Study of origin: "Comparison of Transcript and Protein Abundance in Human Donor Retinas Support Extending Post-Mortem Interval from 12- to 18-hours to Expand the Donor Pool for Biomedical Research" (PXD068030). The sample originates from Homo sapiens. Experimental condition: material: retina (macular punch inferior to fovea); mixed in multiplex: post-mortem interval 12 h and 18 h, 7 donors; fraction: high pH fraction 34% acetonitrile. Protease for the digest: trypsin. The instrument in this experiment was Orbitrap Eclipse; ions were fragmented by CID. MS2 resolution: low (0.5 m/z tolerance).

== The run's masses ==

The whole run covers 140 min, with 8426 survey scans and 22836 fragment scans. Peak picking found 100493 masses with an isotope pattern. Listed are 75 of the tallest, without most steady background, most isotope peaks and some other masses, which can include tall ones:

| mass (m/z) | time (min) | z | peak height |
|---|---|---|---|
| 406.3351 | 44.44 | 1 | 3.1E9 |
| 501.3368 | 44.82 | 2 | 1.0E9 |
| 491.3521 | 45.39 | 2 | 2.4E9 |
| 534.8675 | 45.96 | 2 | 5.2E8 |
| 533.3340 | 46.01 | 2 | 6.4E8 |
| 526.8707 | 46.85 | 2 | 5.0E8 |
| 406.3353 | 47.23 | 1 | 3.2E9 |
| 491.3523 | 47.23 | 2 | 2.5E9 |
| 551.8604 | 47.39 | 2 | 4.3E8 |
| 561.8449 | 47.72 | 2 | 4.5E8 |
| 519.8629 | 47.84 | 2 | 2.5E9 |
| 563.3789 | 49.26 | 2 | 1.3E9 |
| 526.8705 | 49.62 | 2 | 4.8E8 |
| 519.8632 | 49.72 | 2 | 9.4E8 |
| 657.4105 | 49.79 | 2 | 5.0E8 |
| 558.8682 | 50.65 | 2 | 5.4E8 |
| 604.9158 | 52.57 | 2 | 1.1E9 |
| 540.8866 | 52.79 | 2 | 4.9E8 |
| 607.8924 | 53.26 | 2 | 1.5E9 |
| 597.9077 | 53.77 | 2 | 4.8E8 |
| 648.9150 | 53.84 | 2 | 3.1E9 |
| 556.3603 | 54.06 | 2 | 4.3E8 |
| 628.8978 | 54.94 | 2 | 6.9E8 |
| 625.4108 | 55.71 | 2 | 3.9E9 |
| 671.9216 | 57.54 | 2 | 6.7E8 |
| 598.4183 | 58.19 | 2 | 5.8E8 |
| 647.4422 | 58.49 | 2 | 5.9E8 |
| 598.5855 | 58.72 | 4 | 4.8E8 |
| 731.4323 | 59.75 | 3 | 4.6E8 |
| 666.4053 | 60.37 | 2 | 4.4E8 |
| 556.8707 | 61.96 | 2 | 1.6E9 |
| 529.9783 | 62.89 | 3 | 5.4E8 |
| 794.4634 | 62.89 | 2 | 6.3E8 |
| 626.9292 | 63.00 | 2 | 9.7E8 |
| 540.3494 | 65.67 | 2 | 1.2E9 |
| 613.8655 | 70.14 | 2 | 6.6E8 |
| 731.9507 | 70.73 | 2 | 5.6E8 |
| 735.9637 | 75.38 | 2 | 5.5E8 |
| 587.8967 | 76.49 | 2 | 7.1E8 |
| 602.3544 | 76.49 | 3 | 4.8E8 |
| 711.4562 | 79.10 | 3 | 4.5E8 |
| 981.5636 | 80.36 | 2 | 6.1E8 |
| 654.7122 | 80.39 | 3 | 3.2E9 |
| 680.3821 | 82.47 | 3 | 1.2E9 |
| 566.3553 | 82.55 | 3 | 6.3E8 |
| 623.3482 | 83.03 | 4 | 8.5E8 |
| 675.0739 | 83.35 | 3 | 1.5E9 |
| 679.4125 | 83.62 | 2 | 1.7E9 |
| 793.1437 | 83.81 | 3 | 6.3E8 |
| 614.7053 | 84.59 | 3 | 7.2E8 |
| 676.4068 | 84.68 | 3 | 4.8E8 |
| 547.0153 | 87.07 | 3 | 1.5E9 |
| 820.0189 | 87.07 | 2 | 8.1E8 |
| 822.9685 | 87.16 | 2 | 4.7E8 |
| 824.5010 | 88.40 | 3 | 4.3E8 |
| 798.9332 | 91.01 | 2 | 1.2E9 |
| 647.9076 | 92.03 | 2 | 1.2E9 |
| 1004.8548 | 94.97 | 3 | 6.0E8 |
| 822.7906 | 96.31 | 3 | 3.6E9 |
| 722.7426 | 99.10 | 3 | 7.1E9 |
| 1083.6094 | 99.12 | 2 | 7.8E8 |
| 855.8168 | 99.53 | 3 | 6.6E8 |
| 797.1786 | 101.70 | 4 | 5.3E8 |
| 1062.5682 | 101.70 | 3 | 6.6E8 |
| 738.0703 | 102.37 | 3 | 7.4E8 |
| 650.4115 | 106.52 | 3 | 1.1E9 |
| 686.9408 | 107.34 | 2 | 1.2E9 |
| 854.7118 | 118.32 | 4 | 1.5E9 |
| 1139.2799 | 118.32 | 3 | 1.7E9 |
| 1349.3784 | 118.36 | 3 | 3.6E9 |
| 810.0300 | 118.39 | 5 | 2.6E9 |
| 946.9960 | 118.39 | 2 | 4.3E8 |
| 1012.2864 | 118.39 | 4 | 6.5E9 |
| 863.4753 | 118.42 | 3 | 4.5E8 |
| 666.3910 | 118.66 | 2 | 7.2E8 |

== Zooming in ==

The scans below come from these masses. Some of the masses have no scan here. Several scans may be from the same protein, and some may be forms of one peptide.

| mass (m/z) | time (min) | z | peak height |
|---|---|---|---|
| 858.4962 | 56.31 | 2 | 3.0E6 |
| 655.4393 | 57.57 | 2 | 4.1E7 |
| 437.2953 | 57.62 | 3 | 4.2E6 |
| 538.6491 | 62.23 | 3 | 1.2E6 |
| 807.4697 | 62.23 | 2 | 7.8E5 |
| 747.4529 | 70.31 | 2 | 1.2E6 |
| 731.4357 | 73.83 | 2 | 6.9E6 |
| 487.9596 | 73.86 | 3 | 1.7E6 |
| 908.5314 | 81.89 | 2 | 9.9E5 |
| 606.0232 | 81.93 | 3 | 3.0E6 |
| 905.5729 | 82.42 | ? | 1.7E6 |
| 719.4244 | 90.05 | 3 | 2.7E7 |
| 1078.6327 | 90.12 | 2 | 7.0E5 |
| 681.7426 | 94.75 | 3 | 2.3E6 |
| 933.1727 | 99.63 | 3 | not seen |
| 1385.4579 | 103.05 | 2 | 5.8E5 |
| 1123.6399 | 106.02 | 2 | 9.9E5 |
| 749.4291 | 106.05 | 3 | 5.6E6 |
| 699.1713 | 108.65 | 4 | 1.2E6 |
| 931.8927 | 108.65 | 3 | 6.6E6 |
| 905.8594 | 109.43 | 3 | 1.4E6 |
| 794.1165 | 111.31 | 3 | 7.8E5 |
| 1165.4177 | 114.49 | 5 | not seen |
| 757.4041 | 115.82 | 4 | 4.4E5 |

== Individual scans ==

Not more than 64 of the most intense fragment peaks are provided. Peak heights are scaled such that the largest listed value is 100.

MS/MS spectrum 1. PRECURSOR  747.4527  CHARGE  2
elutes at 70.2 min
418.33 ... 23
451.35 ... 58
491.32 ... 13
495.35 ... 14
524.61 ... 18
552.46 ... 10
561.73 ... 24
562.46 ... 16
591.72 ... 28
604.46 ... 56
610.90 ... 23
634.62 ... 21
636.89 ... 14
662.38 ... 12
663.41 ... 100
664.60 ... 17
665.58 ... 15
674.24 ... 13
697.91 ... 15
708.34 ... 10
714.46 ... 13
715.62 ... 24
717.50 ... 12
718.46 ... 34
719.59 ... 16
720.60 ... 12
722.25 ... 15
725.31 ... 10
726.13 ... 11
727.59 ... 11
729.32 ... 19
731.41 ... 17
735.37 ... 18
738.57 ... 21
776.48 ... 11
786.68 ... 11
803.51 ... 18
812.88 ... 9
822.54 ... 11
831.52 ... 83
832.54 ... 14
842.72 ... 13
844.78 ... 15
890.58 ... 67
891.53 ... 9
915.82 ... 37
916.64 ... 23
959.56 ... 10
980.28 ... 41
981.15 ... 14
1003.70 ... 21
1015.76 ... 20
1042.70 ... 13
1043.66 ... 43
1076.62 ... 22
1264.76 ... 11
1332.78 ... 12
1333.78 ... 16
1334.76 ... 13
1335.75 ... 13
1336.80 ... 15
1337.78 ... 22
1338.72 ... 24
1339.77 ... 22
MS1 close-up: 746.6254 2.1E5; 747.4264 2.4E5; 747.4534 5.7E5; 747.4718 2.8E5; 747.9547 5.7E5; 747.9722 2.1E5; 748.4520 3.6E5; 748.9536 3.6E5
Annotation: {"418.33": "b1", "451.35": "y1", "604.46": "b2", "663.41": "y3", "664.60": "y3 13C", "718.46": "b3", "719.59": "b3 13C", "738.57": "precursor-18^2+", "776.48": "y4", "803.51": "a4", "831.52": "b4", "832.54": "b4 13C", "890.58": "y5", "891.53": "y5 13C", "1043.66": "b6", "1076.62": "y6"}
Candidates, best first:
* [TMTpro]-LWNIPDK[TMTpro], probability 95%
From: WD repeat-containing protein 44 (WDR44, Q5JSH3)

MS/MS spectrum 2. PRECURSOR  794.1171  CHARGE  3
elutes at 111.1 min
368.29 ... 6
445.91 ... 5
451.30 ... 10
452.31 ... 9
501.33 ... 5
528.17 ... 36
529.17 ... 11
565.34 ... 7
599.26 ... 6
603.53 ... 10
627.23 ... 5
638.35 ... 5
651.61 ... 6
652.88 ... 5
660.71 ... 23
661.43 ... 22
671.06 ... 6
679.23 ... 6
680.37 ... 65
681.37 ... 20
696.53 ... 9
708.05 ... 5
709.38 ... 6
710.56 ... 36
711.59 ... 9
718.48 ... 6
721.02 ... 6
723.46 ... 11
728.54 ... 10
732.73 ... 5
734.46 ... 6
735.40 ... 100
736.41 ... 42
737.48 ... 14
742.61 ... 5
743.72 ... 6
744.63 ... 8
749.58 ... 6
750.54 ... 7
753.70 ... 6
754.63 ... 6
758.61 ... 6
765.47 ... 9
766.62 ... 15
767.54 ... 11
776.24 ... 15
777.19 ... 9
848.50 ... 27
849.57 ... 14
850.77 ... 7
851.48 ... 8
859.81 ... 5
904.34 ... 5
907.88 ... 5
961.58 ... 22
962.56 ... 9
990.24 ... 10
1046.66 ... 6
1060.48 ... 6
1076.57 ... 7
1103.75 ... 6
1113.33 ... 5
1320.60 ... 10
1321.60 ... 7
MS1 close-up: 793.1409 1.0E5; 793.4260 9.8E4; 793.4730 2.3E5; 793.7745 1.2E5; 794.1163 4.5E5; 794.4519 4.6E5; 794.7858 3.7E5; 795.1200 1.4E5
Annotation: {"368.29": "y6^2+", "501.33": "y4", "565.34": "b2", "603.53": "b7^2+", "638.35": "y5", "652.88": "y11^2+", "660.71": "b8^2+", "680.37": "b3", "681.37": "b3 13C", "710.56": "b9^2+", "718.48": "y6-17", "735.40": "y6", "736.41": "y6 13C", "765.47": "a4", "848.50": "y7", "849.57": "y7 13C", "961.58": "y8", "962.56": "y8 13C", "990.24": "b14^2+", "1046.66": "b15^2+", "1076.57": "b6", "1103.75": "b16^2+", "1320.60": "b8", "1321.60": "b8 13C"}
Candidates, best first:
* [TMTpro]-FLDLPWEDVLLPHVLNR, probability 99%
From: F-box/LRR-repeat protein 15 (FBXL15, Q9H469)

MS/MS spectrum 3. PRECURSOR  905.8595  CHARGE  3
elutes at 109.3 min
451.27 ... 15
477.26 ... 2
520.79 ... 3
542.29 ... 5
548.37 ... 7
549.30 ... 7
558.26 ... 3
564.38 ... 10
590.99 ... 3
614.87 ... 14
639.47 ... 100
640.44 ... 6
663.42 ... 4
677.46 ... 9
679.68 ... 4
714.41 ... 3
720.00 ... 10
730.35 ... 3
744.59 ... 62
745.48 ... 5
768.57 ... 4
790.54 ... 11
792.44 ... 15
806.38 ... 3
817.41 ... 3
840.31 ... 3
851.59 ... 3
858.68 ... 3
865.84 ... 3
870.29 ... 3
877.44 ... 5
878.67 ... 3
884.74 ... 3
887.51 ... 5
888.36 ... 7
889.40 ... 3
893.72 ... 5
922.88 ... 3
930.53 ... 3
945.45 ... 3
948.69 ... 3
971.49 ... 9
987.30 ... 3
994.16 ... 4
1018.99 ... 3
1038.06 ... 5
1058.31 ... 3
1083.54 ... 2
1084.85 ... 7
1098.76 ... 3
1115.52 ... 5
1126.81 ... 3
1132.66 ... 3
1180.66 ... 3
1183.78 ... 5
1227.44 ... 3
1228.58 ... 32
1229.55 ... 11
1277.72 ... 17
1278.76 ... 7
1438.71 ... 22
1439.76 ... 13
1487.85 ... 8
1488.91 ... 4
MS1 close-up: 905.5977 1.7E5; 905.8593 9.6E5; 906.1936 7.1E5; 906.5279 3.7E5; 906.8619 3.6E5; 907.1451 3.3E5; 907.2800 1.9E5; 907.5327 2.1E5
Annotation: {"451.27": "y1", "542.29": "y7^2+", "548.37": "y2", "549.30": "b2-18", "614.87": "b9^2+", "639.47": "y9^2+", "663.42": "b10^2+", "714.41": "b3", "720.00": "b11^2+", "744.59": "y11^2+", "768.57": "b12^2+", "792.44": "y12-17^2+ or y12-18^2+", "971.49": "b6", "1083.54": "y7", "1115.52": "b8", "1180.66": "y8", "1228.58": "b9", "1229.55": "b9 13C", "1277.72": "y9", "1278.76": "y9 13C", "1438.71": "b11", "1439.76": "b11 13C", "1487.85": "y11", "1488.91": "y11 13C"}
Candidates, best first:
* [TMTpro]-DFFGSISGIPLPPPPDLLPK[TMTpro], probability 99%
From: Beta-galactosidase-1-like protein 2 (GLB1L2, Q8IW92)

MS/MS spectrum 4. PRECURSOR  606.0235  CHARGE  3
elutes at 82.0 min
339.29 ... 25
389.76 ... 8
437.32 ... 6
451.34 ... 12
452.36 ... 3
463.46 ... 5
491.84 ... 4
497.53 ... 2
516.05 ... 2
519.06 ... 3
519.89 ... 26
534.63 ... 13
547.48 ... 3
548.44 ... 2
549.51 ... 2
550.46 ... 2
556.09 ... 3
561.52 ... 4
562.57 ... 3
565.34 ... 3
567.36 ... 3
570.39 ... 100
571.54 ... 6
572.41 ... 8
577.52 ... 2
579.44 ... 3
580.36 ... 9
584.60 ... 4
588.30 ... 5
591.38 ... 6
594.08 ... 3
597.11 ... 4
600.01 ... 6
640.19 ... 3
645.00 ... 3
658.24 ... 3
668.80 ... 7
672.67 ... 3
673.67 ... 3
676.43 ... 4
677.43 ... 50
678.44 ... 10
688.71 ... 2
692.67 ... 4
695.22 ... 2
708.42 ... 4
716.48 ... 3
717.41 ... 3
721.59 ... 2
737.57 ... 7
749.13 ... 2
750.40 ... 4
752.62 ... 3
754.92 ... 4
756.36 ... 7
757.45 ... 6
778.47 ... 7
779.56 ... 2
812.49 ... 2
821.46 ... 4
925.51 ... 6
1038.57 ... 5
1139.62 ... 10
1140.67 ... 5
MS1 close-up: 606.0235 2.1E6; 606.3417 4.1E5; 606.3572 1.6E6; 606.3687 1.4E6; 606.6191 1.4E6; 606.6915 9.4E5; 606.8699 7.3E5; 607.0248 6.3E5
Annotation: {"339.29": "y3^2+", "451.34": "y1", "519.89": "b6^2+", "570.39": "b7^2+", "580.36": "y2", "677.43": "y3", "678.44": "y3 13C", "778.47": "y4", "779.56": "y4 13C", "812.49": "b4", "925.51": "b5", "1038.57": "b6", "1139.62": "b7", "1140.67": "b7 13C"}
Candidates, best first:
* [TMTpro]-FSLC[Carbamidomethyl]ILTPEK[TMTpro], probability 99%
From: Myosin phosphatase Rho-interacting protein (MPRIP, Q6WCQ1)

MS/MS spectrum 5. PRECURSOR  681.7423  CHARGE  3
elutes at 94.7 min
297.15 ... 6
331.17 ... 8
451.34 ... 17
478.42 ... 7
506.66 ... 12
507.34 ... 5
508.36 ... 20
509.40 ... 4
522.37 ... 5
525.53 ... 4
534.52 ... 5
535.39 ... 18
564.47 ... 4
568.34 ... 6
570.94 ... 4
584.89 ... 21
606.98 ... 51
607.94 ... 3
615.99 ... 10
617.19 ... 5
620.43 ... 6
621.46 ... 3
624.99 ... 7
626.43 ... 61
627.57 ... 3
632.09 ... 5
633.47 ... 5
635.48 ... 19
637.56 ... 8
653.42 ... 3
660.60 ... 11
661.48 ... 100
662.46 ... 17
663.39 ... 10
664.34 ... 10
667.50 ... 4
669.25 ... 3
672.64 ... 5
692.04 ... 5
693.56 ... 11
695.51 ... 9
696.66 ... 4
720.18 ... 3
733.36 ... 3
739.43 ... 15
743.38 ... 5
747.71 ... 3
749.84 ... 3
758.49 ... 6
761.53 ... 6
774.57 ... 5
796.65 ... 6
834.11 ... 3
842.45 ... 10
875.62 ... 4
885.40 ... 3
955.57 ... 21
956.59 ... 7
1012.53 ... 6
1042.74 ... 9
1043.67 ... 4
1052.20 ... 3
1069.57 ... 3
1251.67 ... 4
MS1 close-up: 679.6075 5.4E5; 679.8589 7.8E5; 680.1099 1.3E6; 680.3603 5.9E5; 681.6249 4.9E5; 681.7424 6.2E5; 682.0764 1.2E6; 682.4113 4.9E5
Annotation: {"451.34": "y1", "506.66": "b6^2+", "535.39": "b7^2+", "564.47": "y2", "584.89": "b8^2+", "626.43": "b9-18^2+", "635.48": "b9^2+", "661.48": "y3", "662.46": "y3 13C", "692.04": "b10^2+", "695.51": "b3", "696.66": "b3 13C", "739.43": "y11-18^2+", "774.57": "y4", "842.45": "b4", "875.62": "y5", "955.57": "b5", "956.59": "b5 13C", "1012.53": "b6", "1069.57": "b7", "1251.67": "b9-18"}
Candidates, best first:
* [TMTpro]-ENFFLGGVTLPLK[TMTpro], probability 99%
From: Phosphatidylinositol 4-phosphate 3-kinase C2 domain-containing subunit alpha (PIK3C2A, O00443)

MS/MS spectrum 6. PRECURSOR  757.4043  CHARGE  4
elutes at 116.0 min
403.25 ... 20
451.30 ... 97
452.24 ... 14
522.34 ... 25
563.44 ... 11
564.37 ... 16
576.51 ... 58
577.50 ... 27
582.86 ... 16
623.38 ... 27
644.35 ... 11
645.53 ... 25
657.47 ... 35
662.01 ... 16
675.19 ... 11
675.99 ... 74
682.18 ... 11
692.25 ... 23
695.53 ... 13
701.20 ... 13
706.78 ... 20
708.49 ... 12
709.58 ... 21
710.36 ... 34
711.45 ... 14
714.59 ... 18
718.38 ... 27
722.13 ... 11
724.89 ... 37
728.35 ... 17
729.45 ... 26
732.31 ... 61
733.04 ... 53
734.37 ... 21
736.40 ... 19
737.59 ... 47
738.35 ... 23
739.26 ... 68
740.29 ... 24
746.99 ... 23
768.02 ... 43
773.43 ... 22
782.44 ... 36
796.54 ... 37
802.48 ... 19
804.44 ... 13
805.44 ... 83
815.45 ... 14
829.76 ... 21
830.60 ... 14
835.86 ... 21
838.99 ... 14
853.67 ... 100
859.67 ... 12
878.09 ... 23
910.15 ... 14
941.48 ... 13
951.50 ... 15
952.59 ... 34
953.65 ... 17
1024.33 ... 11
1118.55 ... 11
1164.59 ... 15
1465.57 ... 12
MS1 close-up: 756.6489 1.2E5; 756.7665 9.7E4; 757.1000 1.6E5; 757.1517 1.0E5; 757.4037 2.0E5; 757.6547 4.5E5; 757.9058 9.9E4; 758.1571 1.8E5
Annotation: {"451.30": "y1", "452.24": "y1 13C", "522.34": "y2", "623.38": "y3", "645.53": "b4", "675.99": "b10^2+", "718.38": "y9^2+", "732.31": "b11^2+", "734.37": "y4-18", "746.99": "y10^2+", "768.02": "b12^2+", "782.44": "y11^2+", "796.54": "b13^2+", "815.45": "b6", "838.99": "y12^2+", "878.09": "b14^2+", "1164.59": "b9"}
Candidates, best first:
* [TMTpro]-GALVLGYEGWLAGYQMNFETAK[TMTpro], probability 90%
From: Non-selective voltage-gated ion channel VDAC1 (VDAC1, P21796)

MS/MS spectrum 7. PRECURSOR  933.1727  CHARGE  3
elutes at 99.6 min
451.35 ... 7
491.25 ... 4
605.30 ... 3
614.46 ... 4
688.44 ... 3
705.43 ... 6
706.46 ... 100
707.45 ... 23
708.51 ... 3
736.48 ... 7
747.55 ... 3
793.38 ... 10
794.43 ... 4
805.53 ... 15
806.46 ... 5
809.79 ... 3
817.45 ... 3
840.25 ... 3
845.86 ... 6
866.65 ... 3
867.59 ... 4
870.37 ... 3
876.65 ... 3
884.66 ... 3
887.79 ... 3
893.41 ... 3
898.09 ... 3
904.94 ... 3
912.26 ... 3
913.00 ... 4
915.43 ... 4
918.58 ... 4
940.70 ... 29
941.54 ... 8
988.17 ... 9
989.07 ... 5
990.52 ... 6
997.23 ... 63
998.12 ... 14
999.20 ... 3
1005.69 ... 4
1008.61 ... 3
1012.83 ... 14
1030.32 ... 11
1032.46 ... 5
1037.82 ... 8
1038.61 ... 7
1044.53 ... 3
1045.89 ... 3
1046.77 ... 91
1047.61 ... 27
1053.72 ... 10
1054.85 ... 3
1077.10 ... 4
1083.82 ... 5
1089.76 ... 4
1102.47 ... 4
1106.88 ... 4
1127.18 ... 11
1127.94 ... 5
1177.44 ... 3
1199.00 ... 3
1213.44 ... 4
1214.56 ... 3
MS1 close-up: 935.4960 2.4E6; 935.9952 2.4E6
Annotation: {"451.35": "y1", "605.30": "b2", "688.44": "y4-18", "706.46": "y4", "707.45": "y4 13C", "793.38": "b4", "794.43": "b4 13C", "805.53": "y5", "806.46": "y5 13C", "918.58": "y6", "940.70": "b14^2+", "988.17": "b15-18^2+", "997.23": "b15^2+", "1044.53": "b7", "1046.77": "b16^2+"}
Candidates, best first:
* [TMTpro]-WNMGPPGGLQEFNFIVPTGK[TMTpro], probability 99%
From: Far upstream element-binding protein 1 (FUBP1, Q96AE4)

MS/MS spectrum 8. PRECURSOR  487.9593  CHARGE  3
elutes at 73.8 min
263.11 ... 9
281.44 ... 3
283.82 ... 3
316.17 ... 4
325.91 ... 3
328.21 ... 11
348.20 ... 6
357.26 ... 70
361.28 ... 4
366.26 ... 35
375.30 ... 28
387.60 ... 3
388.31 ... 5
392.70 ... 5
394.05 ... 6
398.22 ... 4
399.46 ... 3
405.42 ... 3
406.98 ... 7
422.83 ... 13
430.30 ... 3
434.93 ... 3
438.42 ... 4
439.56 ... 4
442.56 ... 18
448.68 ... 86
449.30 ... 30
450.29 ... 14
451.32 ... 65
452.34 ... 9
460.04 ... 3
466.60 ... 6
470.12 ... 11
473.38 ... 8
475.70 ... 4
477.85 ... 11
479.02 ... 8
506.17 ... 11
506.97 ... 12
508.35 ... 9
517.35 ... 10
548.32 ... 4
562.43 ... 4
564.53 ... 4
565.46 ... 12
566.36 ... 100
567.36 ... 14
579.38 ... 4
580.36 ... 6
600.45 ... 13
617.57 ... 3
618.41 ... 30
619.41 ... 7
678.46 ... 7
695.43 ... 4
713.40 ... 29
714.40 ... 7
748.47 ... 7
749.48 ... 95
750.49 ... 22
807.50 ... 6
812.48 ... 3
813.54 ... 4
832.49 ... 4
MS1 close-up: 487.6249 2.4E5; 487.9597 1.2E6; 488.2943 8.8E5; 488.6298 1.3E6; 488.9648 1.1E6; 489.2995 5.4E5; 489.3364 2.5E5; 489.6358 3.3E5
Annotation: {"357.26": "y3^2+", "366.26": "b4-18^2+", "375.30": "b4^2+", "422.83": "y4^2+", "448.68": "b5^2+", "451.32": "y1", "452.34": "y1 13C", "473.38": "y5^2+", "506.17": "b6^2+", "517.35": "b2", "548.32": "y2-18", "566.36": "y2", "567.36": "y2 13C", "600.45": "b3-18", "618.41": "b3", "619.41": "b3 13C", "695.43": "y3-18", "713.40": "y3", "714.40": "y3 13C", "749.48": "b4", "750.49": "b4 13C"}
Candidates, best first:
* [TMTpro]-LVTMFDK[TMTpro], probability 99%
From: Chaperone Ric-8A (RIC8A, Q9NPQ8)

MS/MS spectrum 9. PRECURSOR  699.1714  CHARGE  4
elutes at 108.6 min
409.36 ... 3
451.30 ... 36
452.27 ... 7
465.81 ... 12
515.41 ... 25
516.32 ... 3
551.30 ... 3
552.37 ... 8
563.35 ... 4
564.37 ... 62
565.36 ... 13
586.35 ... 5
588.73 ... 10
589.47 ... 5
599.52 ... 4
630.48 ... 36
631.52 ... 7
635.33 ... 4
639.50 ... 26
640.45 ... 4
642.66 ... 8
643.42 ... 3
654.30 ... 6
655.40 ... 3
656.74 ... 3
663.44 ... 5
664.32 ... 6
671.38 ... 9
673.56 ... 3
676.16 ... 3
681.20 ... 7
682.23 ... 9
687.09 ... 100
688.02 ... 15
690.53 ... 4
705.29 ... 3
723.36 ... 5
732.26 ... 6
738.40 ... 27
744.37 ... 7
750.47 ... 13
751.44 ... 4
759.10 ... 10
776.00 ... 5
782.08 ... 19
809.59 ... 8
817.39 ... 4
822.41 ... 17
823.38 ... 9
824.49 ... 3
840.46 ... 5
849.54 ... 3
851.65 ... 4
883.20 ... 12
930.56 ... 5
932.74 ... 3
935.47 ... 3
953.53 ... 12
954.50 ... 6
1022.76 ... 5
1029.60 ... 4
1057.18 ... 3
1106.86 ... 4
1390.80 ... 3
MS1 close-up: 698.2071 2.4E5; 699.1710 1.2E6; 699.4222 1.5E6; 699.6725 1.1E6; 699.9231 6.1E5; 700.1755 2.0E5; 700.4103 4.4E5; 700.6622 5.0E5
Annotation: {"451.30": "y1", "452.27": "y1 13C", "465.81": "b6^2+", "515.41": "b2-18 or b7^2+", "564.37": "y2", "565.36": "y2 13C", "639.50": "b9^2+", "663.44": "y3", "687.09": "b10-18^2+", "744.37": "b11^2+", "750.47": "y4", "751.44": "y4 13C", "759.10": "y11^2+", "809.59": "y12^2+", "817.39": "b5", "849.54": "y5", "851.65": "b13^2+", "883.20": "y13^2+", "930.56": "b6", "932.74": "y14^2+", "1022.76": "b16^2+", "1029.60": "b7", "1390.80": "b10"}
Candidates, best first:
* [TMTpro]-LN[Deamidated]GQVLVFTLPLTDQVSVIK[TMTpro], probability 85%
* [TMTpro]-LNGQ[Deamidated]VLVFTLPLTDQVSVIK[TMTpro], probability 10%
Too few site-determining ions to place the modification firmly.
From: Splicing factor 3A subunit 1 (SF3A1, Q15459)

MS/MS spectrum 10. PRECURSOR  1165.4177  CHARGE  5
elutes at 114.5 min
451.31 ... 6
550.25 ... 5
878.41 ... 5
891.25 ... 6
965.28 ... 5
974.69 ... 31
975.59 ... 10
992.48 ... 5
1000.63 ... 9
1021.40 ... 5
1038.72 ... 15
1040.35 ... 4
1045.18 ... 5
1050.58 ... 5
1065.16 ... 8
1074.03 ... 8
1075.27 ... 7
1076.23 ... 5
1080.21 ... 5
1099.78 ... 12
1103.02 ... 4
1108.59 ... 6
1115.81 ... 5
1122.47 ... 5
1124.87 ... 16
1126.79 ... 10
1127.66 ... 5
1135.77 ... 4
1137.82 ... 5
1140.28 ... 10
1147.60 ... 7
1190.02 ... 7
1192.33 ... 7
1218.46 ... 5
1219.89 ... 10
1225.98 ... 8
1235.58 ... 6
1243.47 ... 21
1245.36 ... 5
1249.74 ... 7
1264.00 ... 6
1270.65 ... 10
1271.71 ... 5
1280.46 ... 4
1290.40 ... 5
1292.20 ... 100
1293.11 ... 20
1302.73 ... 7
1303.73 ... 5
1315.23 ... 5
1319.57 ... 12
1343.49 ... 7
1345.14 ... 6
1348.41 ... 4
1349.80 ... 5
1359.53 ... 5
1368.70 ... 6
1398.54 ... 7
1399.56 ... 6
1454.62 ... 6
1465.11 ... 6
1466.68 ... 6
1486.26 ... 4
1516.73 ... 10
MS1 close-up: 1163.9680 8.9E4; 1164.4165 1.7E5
Annotation: none
Candidates, best first: unassigned

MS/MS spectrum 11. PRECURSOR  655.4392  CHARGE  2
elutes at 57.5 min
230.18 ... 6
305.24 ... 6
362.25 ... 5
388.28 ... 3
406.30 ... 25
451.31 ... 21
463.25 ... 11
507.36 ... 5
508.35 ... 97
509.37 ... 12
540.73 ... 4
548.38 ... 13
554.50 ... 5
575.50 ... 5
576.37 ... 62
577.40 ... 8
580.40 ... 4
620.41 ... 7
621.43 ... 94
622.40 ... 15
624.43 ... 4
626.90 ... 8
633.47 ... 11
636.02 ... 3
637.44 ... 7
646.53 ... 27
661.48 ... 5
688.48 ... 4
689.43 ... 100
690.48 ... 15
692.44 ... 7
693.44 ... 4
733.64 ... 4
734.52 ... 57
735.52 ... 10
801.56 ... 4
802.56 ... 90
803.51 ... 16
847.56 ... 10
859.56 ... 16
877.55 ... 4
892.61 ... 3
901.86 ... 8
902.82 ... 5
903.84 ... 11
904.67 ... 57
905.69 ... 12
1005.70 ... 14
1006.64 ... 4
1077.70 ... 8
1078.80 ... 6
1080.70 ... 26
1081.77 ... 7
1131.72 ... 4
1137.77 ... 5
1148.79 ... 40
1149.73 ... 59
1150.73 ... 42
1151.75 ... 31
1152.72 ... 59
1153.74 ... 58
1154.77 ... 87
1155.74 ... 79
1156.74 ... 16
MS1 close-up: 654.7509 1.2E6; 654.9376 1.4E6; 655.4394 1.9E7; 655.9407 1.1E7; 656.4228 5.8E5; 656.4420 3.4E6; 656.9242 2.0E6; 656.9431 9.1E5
Annotation: {"406.30": "b1", "451.31": "y1", "463.25": "b2", "508.35": "y2", "509.37": "y2 13C", "548.38": "a3", "576.37": "b3", "577.40": "b3 13C", "621.43": "y3", "622.40": "y3 13C", "646.53": "precursor-18^2+", "661.48": "a4", "689.43": "b4", "690.48": "b4 13C", "734.52": "y4", "735.52": "y4 13C", "802.56": "b5", "803.51": "b5 13C", "847.56": "y5", "859.56": "b6", "904.67": "y6", "905.69": "y6 13C"}
Candidates, best first:
* [TMTpro]-TGLIIGK[TMTpro], probability 99%
From: Far upstream element-binding protein 1 (FUBP1, Q96AE4)

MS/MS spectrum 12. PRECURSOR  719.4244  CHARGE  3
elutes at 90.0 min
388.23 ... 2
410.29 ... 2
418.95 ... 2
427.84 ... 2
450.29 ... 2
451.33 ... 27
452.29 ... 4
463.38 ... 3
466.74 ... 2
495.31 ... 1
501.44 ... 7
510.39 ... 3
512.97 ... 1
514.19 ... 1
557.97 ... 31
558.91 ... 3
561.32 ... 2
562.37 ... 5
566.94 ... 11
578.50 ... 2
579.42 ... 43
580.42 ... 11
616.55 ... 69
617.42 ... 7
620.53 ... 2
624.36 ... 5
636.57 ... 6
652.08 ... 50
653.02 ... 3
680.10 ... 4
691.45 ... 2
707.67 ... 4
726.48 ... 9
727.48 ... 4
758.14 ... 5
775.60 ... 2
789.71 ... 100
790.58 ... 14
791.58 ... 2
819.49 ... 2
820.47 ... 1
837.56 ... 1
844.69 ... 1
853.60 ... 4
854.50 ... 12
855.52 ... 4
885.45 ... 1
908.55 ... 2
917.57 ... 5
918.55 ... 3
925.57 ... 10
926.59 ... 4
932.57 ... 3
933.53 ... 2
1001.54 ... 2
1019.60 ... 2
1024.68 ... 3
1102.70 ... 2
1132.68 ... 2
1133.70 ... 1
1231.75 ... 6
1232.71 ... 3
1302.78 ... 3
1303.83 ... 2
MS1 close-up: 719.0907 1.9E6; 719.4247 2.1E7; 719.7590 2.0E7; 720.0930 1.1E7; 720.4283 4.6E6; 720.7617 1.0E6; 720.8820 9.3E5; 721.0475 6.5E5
Annotation: {"451.33": "y1", "452.29": "y1 13C", "501.44": "b7-18^2+", "510.39": "b7^2+", "557.97": "b8-18^2+", "562.37": "y2-17", "566.94": "b8^2+", "579.42": "y2", "580.42": "y2 13C", "616.55": "b9^2+", "652.08": "b10^2+", "726.48": "y3", "727.48": "y3 13C", "789.71": "b12^2+", "853.60": "b13^2+", "854.50": "y4", "855.52": "y4 13C", "925.57": "y5", "926.59": "y5 13C", "932.57": "b6", "933.53": "b6 13C", "1001.54": "b7-18", "1019.60": "b7", "1024.68": "y6", "1132.68": "b8", "1133.70": "b8 13C", "1231.75": "b9", "1232.71": "b9 13C", "1302.78": "b10", "1303.83": "b10 13C"}
Candidates, best first:
* [TMTpro]-ASEQVLSLVAQFQK[TMTpro], probability 99%
From: Malonyl-CoA decarboxylase, mitochondrial (MLYCD, O95822)

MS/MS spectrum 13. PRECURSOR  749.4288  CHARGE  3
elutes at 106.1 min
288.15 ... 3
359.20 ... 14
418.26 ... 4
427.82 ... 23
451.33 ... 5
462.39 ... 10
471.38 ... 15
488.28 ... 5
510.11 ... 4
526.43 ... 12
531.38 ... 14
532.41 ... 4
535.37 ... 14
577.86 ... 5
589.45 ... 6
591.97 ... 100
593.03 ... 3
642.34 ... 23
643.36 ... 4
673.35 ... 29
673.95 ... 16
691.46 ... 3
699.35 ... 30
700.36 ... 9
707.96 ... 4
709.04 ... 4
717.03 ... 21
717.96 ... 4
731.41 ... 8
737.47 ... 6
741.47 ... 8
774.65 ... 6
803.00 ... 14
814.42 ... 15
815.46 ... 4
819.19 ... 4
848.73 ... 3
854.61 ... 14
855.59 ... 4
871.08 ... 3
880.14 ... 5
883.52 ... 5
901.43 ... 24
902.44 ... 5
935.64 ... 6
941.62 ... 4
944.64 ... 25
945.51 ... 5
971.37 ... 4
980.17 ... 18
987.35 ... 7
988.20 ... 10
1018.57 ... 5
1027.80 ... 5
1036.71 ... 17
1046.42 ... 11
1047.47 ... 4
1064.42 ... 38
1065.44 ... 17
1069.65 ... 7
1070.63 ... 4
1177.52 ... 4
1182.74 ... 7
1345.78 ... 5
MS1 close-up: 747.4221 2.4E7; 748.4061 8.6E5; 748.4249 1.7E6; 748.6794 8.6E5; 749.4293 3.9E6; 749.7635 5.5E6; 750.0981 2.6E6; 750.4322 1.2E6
Annotation: {"288.15": "y2", "359.20": "y3", "418.26": "b1", "427.82": "b5^2+", "451.33": "y9^2+", "471.38": "b6^2+ or y4-17", "488.28": "y4", "531.38": "b2", "532.41": "b2 13C", "535.37": "b7^2+", "589.45": "y11^2+", "591.97": "b8^2+", "642.34": "y6", "643.36": "y6 13C", "673.35": "b9^2+", "699.35": "y7", "700.36": "y7 13C", "707.96": "b10-18^2+", "717.03": "b10^2+", "741.47": "b4", "774.65": "b11^2+", "803.00": "b12^2+", "814.42": "y8", "815.46": "y8 13C", "854.61": "b5", "855.59": "b5 13C", "871.08": "b14-18^2+", "880.14": "b14^2+", "901.43": "y9", "902.44": "y9 13C", "935.64": "b15-18^2+", "941.62": "b6", "944.64": "b15^2+", "980.17": "b16^2+", "1036.71": "b17^2+", "1064.42": "y10", "1065.44": "y10 13C", "1069.65": "b7", "1070.63": "b7 13C", "1177.52": "y11", "1182.74": "b8", "1345.78": "b9"}
Candidates, best first:
* [TMTpro]-LLPILSQIYSDGPGEALR, probability 99%
From: ATP-dependent RNA helicase DDX3X (DDX3X, O00571)

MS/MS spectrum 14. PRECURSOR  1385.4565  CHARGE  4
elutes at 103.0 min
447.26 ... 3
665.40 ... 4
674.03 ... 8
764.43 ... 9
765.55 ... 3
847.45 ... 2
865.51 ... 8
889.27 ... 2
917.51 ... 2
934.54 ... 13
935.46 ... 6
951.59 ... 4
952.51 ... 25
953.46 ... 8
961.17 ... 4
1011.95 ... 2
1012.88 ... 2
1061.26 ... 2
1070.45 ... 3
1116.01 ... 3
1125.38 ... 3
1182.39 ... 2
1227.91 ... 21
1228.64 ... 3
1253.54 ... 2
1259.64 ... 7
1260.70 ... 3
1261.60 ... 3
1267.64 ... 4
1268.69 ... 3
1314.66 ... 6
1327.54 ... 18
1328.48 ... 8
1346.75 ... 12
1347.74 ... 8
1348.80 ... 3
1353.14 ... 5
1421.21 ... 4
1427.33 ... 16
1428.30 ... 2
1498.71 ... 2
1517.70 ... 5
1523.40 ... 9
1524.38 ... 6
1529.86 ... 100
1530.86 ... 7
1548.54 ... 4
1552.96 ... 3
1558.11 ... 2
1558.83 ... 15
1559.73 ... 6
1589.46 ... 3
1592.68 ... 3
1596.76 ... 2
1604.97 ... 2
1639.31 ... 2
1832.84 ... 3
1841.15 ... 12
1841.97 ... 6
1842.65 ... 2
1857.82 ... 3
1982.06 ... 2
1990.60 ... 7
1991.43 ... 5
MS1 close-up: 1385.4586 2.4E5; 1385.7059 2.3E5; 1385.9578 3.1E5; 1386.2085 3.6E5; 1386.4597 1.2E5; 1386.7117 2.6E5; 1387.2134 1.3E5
Annotation: none
Candidates, best first: unassigned

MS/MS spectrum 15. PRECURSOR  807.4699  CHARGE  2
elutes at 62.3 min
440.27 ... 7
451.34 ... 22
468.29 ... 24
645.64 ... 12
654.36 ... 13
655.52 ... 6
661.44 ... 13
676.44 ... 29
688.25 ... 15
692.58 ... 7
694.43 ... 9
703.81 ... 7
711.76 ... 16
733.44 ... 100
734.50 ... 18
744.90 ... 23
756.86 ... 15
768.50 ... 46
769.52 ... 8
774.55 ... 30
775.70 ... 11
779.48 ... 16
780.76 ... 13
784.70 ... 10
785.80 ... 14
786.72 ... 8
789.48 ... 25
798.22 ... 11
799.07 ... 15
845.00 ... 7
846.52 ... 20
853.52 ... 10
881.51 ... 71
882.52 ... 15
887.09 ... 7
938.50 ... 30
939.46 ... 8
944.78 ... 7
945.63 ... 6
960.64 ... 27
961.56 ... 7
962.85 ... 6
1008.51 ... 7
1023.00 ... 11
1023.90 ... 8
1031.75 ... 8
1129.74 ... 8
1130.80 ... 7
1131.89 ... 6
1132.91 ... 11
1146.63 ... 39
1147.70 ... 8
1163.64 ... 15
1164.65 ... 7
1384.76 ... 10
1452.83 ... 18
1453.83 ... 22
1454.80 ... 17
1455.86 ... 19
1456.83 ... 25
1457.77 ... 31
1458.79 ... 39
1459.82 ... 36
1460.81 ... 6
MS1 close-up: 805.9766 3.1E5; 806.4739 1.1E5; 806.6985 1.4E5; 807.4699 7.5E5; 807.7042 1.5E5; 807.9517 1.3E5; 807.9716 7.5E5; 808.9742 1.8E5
Annotation: {"440.27": "a1", "451.34": "y1", "468.29": "b1", "654.36": "b2", "655.52": "b2 13C", "676.44": "y3", "733.44": "y4", "734.50": "y4 13C", "768.50": "b3", "769.52": "b3 13C", "846.52": "y5", "853.52": "a4", "881.51": "b4", "882.52": "b4 13C", "938.50": "b5", "939.46": "b5 13C", "960.64": "y6", "961.56": "y6 13C", "1129.74": "y7-17", "1130.80": "y7-17 13C", "1146.63": "y7", "1147.70": "y7 13C", "1163.64": "b7", "1164.65": "b7 13C"}
Candidates, best first:
* [TMTpro]-YWNIGPQK[TMTpro], probability 99%
From: Beta-galactosidase-1-like protein 2 (GLB1L2, Q8IW92) (or a close relative)

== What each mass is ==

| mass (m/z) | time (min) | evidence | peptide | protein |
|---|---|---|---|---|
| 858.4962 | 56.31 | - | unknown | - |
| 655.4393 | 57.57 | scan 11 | [TMTpro]-TGLIIGK[TMTpro] | FUBP1 |
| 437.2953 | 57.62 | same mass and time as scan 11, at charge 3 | [TMTpro]-TGLIIGK[TMTpro] | FUBP1 |
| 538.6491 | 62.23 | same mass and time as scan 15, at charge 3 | [TMTpro]-YWNIGPQK[TMTpro] | GLB1L2 (or a close relative) |
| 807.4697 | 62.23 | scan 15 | [TMTpro]-YWNIGPQK[TMTpro] | GLB1L2 (or a close relative) |
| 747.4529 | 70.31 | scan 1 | [TMTpro]-LWNIPDK[TMTpro] | WDR44 |
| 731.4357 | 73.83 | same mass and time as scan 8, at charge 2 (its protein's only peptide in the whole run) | [TMTpro]-LVTMFDK[TMTpro] | RIC8A (rests on one peptide) |
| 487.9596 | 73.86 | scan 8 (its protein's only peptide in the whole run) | [TMTpro]-LVTMFDK[TMTpro] | RIC8A (rests on one peptide) |
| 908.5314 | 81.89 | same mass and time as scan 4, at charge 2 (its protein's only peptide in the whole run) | [TMTpro]-FSLC[Carbamidomethyl]ILTPEK[TMTpro] | MPRIP (rests on one peptide) |
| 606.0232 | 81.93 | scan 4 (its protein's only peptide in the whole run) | [TMTpro]-FSLC[Carbamidomethyl]ILTPEK[TMTpro] | MPRIP (rests on one peptide) |
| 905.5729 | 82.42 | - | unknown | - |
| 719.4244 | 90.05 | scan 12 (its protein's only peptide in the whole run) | [TMTpro]-ASEQVLSLVAQFQK[TMTpro] | MLYCD (rests on one peptide) |
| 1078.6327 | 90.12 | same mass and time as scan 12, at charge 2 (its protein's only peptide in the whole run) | [TMTpro]-ASEQVLSLVAQFQK[TMTpro] | MLYCD (rests on one peptide) |
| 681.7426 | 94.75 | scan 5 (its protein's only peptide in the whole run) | [TMTpro]-ENFFLGGVTLPLK[TMTpro] | PIK3C2A (rests on one peptide) |
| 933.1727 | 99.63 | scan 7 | [TMTpro]-WNMGPPGGLQEFNFIVPTGK[TMTpro] | FUBP1 |
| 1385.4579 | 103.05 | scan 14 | unknown | - |
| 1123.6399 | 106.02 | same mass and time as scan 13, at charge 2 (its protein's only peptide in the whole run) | [TMTpro]-LLPILSQIYSDGPGEALR | DDX3X (rests on one peptide) |
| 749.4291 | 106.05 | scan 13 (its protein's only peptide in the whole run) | [TMTpro]-LLPILSQIYSDGPGEALR | DDX3X (rests on one peptide) |
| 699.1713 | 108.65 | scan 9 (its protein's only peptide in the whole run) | [TMTpro]-LN[Deamidated]GQVLVFTLPLTDQVSVIK[TMTpro] (site uncertain) | SF3A1 (rests on one peptide) |
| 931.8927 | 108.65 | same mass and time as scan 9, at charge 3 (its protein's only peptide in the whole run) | [TMTpro]-LN[Deamidated]GQVLVFTLPLTDQVSVIK[TMTpro] (site uncertain) | SF3A1 (rests on one peptide) |
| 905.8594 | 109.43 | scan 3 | [TMTpro]-DFFGSISGIPLPPPPDLLPK[TMTpro] | GLB1L2 |
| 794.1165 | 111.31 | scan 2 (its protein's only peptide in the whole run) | [TMTpro]-FLDLPWEDVLLPHVLNR | FBXL15 (rests on one peptide) |
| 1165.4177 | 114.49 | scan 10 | unknown | - |
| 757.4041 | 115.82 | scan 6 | [TMTpro]-GALVLGYEGWLAGYQMNFETAK[TMTpro] | VDAC1 |

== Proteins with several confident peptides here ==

- Scans 3 and 15: 2 peptides of Beta-galactosidase-1-like protein 2 (GLB1L2, Q8IW92). These scans cover residues 363-382 and 586-593 of its 636 residues. 1 of the peptides could also come from a close relative.
- Scans 7 and 11: 2 peptides of Far upstream element-binding protein 1 (FUBP1, Q96AE4). These scans cover residues 368-394 of its 644 residues.